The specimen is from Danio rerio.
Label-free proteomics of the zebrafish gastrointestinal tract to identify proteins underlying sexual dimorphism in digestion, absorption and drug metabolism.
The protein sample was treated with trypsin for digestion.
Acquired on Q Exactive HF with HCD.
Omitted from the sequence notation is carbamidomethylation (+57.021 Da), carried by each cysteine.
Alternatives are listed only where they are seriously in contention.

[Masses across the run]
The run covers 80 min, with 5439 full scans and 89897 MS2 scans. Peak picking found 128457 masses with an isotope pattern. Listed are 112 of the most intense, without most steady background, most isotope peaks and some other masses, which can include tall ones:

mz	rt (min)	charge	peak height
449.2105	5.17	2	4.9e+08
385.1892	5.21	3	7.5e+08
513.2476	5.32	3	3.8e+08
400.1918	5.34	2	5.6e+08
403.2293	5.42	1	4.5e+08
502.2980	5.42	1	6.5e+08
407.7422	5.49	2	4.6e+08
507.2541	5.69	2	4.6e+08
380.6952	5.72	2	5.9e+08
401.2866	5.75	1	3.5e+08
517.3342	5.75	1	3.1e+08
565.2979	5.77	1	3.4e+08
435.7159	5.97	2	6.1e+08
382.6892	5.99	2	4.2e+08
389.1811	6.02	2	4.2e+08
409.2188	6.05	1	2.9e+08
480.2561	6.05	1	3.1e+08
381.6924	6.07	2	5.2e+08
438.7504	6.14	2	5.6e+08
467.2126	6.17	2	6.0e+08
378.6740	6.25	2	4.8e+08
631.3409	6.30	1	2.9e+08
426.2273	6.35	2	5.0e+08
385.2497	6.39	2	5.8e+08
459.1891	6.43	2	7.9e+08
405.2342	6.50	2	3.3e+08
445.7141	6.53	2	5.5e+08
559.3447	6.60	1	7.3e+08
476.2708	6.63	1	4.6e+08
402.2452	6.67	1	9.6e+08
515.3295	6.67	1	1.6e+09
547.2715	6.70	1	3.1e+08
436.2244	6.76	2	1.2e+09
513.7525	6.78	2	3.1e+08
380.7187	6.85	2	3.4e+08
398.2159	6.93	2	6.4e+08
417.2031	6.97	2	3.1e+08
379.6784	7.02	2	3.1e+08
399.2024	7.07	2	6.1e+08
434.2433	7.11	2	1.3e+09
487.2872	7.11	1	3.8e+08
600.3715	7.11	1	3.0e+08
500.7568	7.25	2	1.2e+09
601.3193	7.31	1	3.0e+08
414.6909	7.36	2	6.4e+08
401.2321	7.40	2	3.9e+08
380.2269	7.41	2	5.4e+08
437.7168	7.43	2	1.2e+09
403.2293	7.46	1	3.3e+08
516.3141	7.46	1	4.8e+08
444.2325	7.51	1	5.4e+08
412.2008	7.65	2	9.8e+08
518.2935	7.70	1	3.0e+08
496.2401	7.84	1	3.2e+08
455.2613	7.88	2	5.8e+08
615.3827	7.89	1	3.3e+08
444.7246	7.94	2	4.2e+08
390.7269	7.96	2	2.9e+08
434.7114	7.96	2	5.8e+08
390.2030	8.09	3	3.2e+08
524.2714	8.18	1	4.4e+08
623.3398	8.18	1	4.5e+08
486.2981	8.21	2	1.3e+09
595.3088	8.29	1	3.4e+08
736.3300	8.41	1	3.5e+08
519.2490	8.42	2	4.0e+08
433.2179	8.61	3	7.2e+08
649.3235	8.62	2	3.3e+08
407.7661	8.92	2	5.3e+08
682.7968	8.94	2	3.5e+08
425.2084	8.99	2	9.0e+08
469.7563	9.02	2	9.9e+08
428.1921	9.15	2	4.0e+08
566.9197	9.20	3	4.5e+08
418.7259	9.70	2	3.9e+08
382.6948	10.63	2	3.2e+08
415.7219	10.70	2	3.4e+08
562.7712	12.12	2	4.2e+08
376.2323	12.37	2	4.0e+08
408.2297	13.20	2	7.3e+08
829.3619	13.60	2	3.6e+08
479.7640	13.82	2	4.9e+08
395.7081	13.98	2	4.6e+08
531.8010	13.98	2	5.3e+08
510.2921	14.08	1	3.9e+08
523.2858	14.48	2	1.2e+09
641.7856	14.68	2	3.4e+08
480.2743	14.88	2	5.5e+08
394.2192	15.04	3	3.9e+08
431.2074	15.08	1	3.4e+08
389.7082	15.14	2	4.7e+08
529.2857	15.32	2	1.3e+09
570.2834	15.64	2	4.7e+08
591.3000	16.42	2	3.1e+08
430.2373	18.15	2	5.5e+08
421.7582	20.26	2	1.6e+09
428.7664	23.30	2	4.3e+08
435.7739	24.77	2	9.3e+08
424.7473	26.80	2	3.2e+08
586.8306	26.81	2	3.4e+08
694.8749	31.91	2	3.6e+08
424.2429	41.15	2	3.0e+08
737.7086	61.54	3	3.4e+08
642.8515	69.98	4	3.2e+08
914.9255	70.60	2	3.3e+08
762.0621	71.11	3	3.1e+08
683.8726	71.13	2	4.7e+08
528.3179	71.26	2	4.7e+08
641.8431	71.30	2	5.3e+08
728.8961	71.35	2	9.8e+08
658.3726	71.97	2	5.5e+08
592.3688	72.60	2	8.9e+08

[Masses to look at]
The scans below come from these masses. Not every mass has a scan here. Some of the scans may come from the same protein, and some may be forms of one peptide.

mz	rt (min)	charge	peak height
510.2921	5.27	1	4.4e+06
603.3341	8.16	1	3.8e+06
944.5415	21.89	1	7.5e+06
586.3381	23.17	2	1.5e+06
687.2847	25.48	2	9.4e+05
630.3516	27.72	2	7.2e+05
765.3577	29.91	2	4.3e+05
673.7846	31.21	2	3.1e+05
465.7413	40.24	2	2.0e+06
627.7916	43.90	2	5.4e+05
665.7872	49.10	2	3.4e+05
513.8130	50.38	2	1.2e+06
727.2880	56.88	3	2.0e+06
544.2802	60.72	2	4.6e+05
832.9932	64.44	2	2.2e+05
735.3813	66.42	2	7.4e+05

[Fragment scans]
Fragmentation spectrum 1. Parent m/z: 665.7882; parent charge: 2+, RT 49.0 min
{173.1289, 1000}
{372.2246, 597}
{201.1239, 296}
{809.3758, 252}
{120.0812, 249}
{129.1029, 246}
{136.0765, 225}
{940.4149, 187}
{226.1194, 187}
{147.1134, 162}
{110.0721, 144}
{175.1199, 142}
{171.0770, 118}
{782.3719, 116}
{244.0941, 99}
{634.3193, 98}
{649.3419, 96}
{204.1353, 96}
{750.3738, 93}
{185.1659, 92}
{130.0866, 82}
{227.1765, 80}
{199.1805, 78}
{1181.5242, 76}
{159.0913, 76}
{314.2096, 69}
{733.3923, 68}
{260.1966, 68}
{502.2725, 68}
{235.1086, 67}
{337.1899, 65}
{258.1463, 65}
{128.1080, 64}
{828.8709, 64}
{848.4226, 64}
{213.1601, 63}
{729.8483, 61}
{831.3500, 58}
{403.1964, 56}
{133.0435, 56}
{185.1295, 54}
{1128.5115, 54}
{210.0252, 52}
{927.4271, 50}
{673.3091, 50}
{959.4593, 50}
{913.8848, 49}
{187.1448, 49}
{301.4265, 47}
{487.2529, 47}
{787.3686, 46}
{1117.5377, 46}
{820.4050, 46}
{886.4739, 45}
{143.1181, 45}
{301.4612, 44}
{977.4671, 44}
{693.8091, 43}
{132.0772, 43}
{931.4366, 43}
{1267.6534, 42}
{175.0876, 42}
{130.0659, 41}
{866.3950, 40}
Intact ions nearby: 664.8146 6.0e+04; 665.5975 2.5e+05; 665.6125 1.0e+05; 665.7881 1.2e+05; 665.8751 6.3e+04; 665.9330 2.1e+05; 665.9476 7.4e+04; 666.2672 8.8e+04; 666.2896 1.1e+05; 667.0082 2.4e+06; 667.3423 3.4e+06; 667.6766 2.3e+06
Fragment annotation: y1 +R = 175.1199; y4 +QQA = 502.2725; y5 +F = 649.3419; y6 +C = 809.3758; y7 +M = 940.4149; b3 +GAD = 244.0941; immonium F = 120.0812; immonium C(cam) = 133.0435
Rank 1: GADFMCFQQAR [99%]
Protein: Collagen alpha-1(XVIII) chain (col18a1a, A0A8M9QJR2)

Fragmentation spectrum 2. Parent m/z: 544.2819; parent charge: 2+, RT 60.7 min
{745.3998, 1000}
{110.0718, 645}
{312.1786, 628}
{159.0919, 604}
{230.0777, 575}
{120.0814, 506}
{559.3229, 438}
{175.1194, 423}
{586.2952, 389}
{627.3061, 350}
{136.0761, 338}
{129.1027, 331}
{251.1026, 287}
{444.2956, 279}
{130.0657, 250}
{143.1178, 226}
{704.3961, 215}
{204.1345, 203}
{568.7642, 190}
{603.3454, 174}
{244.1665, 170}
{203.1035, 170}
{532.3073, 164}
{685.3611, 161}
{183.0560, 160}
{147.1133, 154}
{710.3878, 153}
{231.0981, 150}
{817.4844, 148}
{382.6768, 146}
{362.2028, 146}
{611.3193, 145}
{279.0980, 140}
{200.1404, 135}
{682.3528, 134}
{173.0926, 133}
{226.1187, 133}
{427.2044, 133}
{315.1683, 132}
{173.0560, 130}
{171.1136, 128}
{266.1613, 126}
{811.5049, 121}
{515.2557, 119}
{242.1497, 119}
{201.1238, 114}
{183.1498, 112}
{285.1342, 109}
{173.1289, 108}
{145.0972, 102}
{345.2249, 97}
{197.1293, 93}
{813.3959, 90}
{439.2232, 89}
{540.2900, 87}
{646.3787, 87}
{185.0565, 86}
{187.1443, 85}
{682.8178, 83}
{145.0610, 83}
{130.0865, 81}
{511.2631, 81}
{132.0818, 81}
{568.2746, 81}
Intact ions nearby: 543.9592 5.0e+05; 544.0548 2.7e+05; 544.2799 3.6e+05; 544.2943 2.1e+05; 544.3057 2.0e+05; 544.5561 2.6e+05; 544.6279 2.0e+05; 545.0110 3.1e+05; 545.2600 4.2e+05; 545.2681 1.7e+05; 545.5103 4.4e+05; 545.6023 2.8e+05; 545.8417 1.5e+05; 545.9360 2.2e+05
Fragment annotation: y1 +R = 175.1194; y3 +AV = 345.2249; y4 +V = 444.2956; y5 +D = 559.3229; y6 +W = 745.3998; b2 +DG = 173.0560; b3 +G = 230.0777; a2 = 145.0610; immonium W = 159.0919
Rank 1: DGGLWDVAVR [99%]
Protein: E3 ubiquitin protein ligase (rnf20, F1R926)

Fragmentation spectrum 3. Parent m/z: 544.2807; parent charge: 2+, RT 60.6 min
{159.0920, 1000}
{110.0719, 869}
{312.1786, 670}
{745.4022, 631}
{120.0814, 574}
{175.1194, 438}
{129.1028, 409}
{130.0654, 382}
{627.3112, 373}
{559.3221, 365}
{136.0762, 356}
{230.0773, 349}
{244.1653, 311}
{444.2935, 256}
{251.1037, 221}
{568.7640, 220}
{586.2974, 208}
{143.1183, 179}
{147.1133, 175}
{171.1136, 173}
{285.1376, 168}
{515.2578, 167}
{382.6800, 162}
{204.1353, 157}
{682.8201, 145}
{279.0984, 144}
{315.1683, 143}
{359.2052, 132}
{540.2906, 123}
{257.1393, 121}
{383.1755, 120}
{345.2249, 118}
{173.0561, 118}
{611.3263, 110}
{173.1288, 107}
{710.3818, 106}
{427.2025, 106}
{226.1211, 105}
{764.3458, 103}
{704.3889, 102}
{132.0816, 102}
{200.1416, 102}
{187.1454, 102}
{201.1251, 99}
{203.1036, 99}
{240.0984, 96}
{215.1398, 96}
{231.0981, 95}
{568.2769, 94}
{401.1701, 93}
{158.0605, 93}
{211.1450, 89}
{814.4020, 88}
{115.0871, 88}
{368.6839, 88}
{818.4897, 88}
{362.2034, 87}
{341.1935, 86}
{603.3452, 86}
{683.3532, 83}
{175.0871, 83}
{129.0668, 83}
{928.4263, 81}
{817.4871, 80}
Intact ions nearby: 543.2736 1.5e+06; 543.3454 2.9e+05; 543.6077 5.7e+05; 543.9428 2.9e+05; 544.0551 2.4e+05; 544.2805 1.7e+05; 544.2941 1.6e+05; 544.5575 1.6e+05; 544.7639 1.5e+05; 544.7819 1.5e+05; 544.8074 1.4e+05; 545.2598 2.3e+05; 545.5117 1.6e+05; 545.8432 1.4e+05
The same precursor as scan 2 and at about the same time. Recurring here: scan 2's b2, b3, y1, y3, y4, y5 and y6.
Fragment annotation: y1 +R = 175.1194; y3 +AV = 345.2249; y4 +V = 444.2935; y5 +D = 559.3221; y6 +W = 745.4022; b2 +DG = 173.0561; b3 +G = 230.0773; immonium W = 159.0920
Rank 1: DGGLWDVAVR [99%]
Protein: E3 ubiquitin protein ligase (rnf20, F1R926)

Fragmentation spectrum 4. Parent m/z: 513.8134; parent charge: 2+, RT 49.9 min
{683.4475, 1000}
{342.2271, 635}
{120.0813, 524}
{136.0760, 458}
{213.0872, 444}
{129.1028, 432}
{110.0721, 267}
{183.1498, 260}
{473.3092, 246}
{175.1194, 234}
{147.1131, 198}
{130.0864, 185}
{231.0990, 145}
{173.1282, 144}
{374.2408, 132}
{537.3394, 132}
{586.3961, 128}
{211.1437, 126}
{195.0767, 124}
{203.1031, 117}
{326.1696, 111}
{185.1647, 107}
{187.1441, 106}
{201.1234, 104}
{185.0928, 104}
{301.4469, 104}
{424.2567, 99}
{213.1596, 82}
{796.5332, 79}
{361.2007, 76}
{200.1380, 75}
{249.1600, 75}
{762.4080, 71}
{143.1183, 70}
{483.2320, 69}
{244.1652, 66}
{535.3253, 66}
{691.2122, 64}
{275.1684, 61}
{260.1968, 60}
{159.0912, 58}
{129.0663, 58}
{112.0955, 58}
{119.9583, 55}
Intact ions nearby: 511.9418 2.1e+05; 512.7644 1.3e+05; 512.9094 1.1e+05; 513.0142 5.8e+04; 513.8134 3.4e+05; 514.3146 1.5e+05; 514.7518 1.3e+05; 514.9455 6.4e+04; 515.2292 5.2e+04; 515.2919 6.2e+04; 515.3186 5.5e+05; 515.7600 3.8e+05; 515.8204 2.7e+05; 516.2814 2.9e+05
Fragment annotation: y1 +K = 147.1131; y2 +L = 260.1968; y3 +N = 374.2408; y4 +V = 473.3092; y5 +I = 586.3961; y6 +P = 683.4475; y6^2 = 342.2271; y7 +L = 796.5332; b2 +ET = 231.0990; y1-18 = 129.1028; y1-17 = 130.0864; b2-18 = 213.0872; b3-18 = 326.1696; a2 = 203.1031; int(LP-28) = 183.1498; int(IV-28) = 185.1647; int(LP) = 211.1437; int(IV) = 213.1596; int(PIVN) = 424.2567; int(PIVNL) = 537.3394
Rank 1: ETLPIVNLK [99%]
Protein: Collagen alpha-1(XVIII) chain (col18a1a, A0A8M9QJR2)

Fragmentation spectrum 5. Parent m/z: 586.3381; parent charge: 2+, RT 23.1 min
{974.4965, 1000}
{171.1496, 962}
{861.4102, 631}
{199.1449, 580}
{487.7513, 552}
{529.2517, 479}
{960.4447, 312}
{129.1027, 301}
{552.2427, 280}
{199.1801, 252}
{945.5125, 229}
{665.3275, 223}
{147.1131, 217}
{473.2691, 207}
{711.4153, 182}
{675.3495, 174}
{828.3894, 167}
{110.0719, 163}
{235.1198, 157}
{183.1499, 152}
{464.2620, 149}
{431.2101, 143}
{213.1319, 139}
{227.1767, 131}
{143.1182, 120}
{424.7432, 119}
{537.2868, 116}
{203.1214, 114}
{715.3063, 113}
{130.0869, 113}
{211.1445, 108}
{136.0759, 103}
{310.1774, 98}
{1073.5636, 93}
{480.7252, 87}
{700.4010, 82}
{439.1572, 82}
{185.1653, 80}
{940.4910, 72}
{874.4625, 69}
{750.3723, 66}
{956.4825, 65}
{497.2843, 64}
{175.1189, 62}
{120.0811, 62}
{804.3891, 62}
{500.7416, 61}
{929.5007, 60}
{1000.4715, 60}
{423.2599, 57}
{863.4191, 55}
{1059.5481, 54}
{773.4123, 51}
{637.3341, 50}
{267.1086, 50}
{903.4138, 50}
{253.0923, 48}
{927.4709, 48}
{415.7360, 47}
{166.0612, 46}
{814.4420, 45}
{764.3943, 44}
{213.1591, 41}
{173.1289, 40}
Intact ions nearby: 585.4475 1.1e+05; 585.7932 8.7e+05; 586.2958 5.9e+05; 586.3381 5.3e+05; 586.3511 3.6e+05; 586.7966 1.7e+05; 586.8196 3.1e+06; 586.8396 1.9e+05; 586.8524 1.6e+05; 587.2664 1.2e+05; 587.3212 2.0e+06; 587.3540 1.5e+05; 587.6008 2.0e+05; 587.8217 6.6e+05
Fragment annotation: y1 +K = 147.1131; y7 = 773.4123; y8 +T = 874.4625; y9 +A = 945.5125; b2 +LL = 227.1767; y1-18 = 129.1027; y1-17 = 130.0869; y9-18 = 927.4709; a2 = 199.1801
Rank 1: LLATNAALEQK [90%]
Protein: Motile sperm domain-containing 2 (mospd2, A0A2R8QKX7)

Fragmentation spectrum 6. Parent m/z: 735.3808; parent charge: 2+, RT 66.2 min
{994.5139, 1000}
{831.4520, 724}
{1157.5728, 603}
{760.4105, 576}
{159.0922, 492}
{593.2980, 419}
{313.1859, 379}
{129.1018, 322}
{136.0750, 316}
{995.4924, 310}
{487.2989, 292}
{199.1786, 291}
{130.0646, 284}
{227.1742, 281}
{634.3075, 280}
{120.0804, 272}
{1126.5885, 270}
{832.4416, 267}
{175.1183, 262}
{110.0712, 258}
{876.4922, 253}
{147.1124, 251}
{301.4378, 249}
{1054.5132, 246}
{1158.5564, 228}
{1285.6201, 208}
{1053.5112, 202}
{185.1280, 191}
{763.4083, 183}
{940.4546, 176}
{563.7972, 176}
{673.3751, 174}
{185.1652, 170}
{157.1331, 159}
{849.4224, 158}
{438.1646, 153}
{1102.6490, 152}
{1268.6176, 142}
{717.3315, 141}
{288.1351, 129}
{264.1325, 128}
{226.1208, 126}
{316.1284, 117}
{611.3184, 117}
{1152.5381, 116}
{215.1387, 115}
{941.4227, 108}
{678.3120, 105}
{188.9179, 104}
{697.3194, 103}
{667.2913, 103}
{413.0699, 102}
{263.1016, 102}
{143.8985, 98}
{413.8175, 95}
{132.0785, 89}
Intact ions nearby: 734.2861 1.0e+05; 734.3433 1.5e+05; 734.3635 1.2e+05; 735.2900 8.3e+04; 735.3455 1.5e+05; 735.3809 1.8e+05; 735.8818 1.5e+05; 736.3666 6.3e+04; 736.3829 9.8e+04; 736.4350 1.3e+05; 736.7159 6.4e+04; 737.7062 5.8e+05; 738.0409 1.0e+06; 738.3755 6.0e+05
Fragment annotation: y1 +R = 175.1183; y4 +AQL = 487.2989; y5 +W = 673.3751; y6 +S = 760.4105; y7 +A = 831.4520; y8 +Y = 994.5139; y9 +Y = 1157.5728; y10 +Q = 1285.6201; b2 +LA = 185.1280; b3 +Q = 313.1859; b9 = 1054.5132; y10-17 = 1268.6176; y10-18^2 = 634.3075; a2 = 157.1331; immonium Y = 136.0750; immonium W = 159.0922
Rank 1: LAQYYASWAQLR [99%]
Protein: Aldehyde dehydrogenase 16 family, member A1 (aldh16a1, F1QGP1)

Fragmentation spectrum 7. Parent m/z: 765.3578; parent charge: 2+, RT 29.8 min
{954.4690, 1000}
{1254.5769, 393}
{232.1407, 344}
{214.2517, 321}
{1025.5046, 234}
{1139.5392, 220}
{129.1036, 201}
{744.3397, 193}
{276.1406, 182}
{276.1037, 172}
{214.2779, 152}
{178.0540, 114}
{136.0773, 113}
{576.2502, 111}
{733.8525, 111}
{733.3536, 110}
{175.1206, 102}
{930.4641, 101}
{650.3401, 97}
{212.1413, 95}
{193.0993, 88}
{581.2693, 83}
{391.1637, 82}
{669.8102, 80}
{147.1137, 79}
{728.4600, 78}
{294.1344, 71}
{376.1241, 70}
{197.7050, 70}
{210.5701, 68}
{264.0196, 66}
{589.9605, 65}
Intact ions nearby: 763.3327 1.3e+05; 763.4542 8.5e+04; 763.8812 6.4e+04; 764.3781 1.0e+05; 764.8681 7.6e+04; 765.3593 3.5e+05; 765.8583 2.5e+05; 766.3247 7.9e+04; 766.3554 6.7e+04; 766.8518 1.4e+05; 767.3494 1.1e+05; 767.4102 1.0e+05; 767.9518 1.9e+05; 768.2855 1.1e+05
Fragment annotation: y1 +R = 175.1206; y2 +G = 232.1407; y5 +SFD = 581.2693; y6 +Y = 744.3397; y8 +PI = 954.4690; y9 +A = 1025.5046; y10 +N = 1139.5392; y11 +D = 1254.5769; b2 +M[+15.9949]K = 276.1406; b3 +D = 391.1637; b5 +NA = 576.2502; b2-64 = 212.1413; precursor-64^2 = 733.3536; immonium Y = 136.0773; precursor-64^2 13C = 733.8525
Rank 1: M[+15.9949]KDNAPIYSFDGR [99%]
Protein: Collagen alpha-1(XVIII) chain (col18a1a, A0A8M9QJR2)

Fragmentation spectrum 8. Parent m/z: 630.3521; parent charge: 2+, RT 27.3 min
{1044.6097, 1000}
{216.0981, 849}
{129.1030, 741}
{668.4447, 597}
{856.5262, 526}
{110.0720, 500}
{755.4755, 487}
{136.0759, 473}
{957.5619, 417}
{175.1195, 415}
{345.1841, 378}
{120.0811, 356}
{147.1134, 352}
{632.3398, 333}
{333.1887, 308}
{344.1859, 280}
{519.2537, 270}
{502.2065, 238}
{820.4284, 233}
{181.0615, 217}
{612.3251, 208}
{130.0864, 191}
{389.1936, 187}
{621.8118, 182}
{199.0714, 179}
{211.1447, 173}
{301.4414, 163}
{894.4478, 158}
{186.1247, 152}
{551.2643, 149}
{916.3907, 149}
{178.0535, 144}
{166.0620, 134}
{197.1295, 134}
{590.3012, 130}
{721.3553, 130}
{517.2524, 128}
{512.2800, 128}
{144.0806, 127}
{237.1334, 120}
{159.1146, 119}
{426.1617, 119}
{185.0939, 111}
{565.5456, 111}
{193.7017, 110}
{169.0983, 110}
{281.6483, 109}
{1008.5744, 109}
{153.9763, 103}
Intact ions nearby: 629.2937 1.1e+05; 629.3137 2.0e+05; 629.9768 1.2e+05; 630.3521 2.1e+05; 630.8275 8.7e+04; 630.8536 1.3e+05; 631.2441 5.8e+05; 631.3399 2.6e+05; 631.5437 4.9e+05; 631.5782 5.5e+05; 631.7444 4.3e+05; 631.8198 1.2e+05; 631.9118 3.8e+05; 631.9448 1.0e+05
Fragment annotation: y1 +R = 175.1195; y6 = 668.4447; y7 +S = 755.4755; y8 +T = 856.5262; y9 +T = 957.5619; y10 +S = 1044.6097; b2 +SQ = 216.0981; b2-17 = 199.0714
Rank 1: SQSTTSPAVLIR [99%]
Protein: Aldehyde dehydrogenase 16 family, member A1 (aldh16a1, F1QGP1)

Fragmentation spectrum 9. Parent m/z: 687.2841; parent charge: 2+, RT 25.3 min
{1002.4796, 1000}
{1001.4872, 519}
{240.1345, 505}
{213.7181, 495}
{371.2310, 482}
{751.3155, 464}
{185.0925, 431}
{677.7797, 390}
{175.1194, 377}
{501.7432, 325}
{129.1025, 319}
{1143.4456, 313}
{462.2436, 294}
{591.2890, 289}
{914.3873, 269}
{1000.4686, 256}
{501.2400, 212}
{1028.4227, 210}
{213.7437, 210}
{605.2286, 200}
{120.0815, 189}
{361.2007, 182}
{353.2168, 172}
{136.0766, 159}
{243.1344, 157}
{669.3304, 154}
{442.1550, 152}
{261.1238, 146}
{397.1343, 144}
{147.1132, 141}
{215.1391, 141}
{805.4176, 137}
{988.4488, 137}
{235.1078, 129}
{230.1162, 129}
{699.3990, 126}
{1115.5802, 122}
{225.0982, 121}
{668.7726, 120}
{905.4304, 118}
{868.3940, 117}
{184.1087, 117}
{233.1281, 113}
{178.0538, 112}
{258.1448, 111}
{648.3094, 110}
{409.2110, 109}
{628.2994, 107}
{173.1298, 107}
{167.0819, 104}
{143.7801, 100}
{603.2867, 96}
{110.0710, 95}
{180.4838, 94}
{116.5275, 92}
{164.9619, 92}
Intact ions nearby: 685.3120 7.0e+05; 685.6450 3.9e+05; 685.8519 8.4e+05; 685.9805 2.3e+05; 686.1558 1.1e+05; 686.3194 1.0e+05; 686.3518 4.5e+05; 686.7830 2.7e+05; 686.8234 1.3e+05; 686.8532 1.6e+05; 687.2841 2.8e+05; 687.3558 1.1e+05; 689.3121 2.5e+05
Fragment annotation: y1 +R = 175.1194; y2 +W = 361.2007; y3 +T = 462.2436; y4 +E = 591.2890; y5 +C = 751.3155; y6 +Y = 914.3873; y7 +N = 1028.4227; y8 +D = 1143.4456; b2 +QT = 230.1162; b4-17 = 442.1550; b5-17 = 605.2286; precursor-18^2 = 677.7797; immonium Y = 136.0766
Rank 1: QTDNYCETWR as its M+1 isotope [99%]
Protein: Collagen alpha-1(XVIII) chain (col18a1a, A0A8M9QJR2)

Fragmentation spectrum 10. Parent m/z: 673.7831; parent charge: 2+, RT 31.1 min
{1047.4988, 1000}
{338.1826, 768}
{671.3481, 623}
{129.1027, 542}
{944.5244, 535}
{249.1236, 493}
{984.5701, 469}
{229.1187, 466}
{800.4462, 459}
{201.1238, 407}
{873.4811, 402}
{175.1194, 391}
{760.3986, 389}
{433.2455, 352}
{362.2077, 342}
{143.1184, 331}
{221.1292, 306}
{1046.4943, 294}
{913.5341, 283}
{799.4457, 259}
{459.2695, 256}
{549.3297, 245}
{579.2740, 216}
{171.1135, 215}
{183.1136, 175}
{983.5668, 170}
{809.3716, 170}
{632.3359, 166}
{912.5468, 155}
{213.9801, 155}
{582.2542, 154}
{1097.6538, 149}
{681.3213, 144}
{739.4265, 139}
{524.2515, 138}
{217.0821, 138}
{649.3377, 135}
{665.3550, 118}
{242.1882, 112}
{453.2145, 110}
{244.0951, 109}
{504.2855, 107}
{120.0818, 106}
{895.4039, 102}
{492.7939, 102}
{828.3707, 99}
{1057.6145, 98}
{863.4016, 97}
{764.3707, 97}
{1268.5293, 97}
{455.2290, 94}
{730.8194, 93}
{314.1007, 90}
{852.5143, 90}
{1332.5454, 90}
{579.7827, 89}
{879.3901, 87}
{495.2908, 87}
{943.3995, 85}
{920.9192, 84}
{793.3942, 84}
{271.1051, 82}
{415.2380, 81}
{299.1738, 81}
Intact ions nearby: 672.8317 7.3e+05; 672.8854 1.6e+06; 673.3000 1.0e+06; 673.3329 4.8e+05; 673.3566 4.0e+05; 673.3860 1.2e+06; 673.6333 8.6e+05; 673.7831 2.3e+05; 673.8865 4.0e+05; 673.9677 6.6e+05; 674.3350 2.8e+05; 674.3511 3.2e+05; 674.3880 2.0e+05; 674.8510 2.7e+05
Compared with scan 1, this peptide measures about 15.99 Da heavier. Shared peaks include scan 1's b3, y1, y5 and y6.
Fragment annotation: y1 +R = 175.1194; y5 = 649.3377; y6 +C = 809.3716; b3 +GAD = 244.0951; immonium F = 120.0818
Rank 1: GADFM[+15.9949]CFQQAR [90%]
Protein: Collagen alpha-1(XVIII) chain (col18a1a, A0A8M9QJR2)

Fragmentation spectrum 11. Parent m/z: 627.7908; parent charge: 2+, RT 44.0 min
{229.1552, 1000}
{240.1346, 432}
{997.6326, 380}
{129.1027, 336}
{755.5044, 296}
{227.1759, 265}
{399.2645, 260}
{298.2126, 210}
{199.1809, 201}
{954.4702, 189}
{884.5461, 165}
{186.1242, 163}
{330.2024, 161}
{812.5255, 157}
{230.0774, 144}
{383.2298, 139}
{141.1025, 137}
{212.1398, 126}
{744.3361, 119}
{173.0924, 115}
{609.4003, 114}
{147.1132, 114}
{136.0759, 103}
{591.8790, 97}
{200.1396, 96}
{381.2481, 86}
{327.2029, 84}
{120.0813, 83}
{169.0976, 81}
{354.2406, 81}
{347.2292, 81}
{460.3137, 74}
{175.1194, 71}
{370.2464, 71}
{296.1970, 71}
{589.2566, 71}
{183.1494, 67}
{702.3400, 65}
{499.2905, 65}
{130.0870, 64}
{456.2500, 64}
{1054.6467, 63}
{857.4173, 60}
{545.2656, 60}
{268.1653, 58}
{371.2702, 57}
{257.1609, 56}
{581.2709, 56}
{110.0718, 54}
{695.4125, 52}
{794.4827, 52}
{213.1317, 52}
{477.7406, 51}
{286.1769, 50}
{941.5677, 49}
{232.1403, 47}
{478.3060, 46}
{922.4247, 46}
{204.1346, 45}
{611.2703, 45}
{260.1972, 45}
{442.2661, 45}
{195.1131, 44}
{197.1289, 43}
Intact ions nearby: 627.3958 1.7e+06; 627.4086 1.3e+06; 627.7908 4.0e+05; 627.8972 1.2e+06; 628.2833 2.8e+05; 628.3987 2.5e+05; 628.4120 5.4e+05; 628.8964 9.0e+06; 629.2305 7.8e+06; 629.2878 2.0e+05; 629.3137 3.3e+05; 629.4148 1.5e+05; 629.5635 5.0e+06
Against scan 7, this peptide measures about 275.13 Da lighter. Recurring here: scan 7's y1, y2, y5, y6 and y8.
Fragment annotation: y1 +R = 175.1194; y2 +G = 232.1403; y5 +SFD = 581.2709; y6 +Y = 744.3361; y7 +I = 857.4173; y8 +P = 954.4702; y8^2 = 477.7406; b2 +DN = 230.0774; immonium F = 120.0813; immonium Y = 136.0759
Rank 1: DNAPIYSFDGR [90%]
Protein: Collagen alpha-1(XVIII) chain (col18a1a, A0A8M9QJR2)
Further peaks fit a co-eluting peptide: AKLELAAVPTIK [z=2] - y1 = 147.1132; b2 = 200.1396; y2 = 260.1972; b4 = 442.2661; y8 = 812.5255; y9 = 941.5677; y10 = 1054.6467

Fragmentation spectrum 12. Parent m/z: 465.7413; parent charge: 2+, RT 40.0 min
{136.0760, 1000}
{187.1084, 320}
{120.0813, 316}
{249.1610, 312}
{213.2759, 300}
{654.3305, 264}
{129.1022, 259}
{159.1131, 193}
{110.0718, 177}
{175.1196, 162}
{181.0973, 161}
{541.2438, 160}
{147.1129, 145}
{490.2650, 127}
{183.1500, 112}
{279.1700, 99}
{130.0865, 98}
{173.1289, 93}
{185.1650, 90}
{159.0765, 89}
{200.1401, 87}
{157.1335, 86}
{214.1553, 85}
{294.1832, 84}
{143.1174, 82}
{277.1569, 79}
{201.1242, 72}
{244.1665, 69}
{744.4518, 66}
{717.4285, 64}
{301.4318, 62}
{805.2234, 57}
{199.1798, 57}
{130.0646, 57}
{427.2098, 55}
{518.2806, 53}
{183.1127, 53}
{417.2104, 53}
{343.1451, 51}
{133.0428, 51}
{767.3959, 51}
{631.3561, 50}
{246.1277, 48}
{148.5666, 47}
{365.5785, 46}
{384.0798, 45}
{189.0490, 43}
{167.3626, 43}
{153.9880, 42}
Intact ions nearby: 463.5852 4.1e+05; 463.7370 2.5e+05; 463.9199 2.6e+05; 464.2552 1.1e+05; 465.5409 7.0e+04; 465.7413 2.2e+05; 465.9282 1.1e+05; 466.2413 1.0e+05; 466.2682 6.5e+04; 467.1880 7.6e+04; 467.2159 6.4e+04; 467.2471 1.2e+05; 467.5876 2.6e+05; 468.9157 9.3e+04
Fragment annotation: y1 +K = 147.1129; y2 +F = 294.1832; y4 +SC = 541.2438; y5 +I = 654.3305; b2 +YI = 277.1569; y1-18 = 129.1022; y1-17 = 130.0865; a2 = 249.1610; immonium F = 120.0813; immonium C(cam) = 133.0428; immonium Y = 136.0760
Rank 1: YIISCFK [50%]
Protein: Motile sperm domain-containing 2 (mospd2, A0A2R8QKX7), if the peptide is right

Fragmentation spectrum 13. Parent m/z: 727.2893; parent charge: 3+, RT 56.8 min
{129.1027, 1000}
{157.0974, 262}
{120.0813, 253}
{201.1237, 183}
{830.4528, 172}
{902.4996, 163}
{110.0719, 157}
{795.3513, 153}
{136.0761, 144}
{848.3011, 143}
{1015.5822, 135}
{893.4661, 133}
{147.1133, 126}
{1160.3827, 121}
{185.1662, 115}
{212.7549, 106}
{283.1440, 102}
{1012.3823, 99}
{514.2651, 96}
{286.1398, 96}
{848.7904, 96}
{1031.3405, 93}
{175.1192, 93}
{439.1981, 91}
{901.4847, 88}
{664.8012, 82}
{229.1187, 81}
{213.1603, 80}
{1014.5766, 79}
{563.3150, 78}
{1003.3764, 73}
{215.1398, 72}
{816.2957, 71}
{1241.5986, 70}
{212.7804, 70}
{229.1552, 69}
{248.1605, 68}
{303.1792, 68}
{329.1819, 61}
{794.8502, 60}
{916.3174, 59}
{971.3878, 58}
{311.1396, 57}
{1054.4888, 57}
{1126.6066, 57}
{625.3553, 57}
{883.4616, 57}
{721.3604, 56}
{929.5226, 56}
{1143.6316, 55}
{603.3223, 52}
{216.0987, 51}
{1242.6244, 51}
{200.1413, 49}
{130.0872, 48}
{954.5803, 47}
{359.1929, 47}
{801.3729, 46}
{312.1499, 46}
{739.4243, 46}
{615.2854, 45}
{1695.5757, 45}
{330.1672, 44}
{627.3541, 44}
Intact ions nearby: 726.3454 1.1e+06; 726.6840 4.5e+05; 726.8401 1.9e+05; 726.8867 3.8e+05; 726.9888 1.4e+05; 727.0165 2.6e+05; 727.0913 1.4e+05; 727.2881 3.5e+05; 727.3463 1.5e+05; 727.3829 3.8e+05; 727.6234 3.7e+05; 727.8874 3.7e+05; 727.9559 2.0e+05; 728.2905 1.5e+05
Fragment annotation: none
Rank 1: unknown

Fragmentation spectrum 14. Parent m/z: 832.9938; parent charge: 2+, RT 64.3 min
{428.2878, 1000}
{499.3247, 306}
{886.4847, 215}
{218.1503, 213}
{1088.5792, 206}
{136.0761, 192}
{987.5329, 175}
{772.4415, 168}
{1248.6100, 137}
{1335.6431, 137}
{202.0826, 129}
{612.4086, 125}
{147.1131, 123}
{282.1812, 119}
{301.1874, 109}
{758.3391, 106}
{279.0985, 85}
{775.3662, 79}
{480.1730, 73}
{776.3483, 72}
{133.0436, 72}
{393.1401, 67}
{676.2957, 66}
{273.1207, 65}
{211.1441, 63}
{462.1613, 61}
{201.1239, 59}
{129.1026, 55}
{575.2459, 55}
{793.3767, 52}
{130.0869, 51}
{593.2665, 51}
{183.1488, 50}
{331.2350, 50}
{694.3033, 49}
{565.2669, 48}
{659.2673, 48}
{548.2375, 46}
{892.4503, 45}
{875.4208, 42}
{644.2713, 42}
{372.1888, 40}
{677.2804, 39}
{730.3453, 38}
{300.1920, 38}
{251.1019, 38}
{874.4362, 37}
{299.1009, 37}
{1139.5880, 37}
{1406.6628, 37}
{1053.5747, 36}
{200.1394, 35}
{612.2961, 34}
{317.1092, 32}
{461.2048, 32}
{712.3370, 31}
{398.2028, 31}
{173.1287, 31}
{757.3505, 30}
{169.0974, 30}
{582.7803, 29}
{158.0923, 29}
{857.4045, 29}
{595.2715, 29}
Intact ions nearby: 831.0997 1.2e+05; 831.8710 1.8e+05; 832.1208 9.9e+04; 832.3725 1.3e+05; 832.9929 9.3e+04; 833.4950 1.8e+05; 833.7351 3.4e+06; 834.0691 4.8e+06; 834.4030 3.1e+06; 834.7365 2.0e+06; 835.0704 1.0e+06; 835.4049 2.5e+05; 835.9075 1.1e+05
Fragment annotation: y1 +K = 147.1131; y3 +PG = 301.1874; y5 +VV = 499.3247; y6 +I = 612.4086; b11 = 1053.5747; y1-18 = 129.1026; y1-17 = 130.0869
Rank 1: VLPALAM[+15.9949]GNAVIVVPGK [90%]
Protein: Aldehyde dehydrogenase 16 family, member A1 (aldh16a1, F1QGP1)
Further peaks fit a co-eluting peptide: YDNSLTVVSNASCTTNCLAPLAK [z=3] - y2 = 218.1503; b2 = 279.0985; y3 = 331.2350; b3 = 393.1401; y4 = 428.2878; b4 = 480.1730; b6 = 694.3033; y7 = 772.4415; b7 = 793.3767; y8 = 886.4847; y9 = 987.5329; y10 = 1088.5792; y11 = 1248.6100; y12 = 1335.6431

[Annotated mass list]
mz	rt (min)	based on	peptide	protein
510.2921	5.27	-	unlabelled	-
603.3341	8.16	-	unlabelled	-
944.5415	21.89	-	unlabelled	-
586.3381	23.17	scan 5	LLATNAALEQK	mospd2
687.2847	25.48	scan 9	QTDNYCETWR as its M+1 isotope	col18a1a
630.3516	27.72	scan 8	SQSTTSPAVLIR	aldh16a1
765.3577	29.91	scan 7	M[+15.9949]KDNAPIYSFDGR	col18a1a
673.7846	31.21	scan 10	GADFM[+15.9949]CFQQAR	col18a1a
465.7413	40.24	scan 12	YIISCFK (only a guess)	mospd2, if the peptide is right
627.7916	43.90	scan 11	DNAPIYSFDGR	col18a1a
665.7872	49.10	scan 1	GADFMCFQQAR	col18a1a
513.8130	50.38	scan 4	ETLPIVNLK	col18a1a
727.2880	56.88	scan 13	unlabelled	-
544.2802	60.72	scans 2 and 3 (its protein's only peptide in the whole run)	DGGLWDVAVR	rnf20 (rests on one peptide)
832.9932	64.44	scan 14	VLPALAM[+15.9949]GNAVIVVPGK	aldh16a1
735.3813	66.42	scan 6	LAQYYASWAQLR	aldh16a1

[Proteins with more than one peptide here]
- Scans 1, 4, 7, 9, 10 and 11: 5 peptides of Collagen alpha-1(XVIII) chain (col18a1a, A0A8M9QJR2). These scans cover residues 1489-1499, 1528-1536, 1555-1567 and 1591-1600 of its 1645 residues.
- Scans 6, 8 and 14: 3 peptides of Aldehyde dehydrogenase 16 family, member A1 (aldh16a1, F1QGP1). These scans cover residues 124-147 and 177-193 of its 795 residues.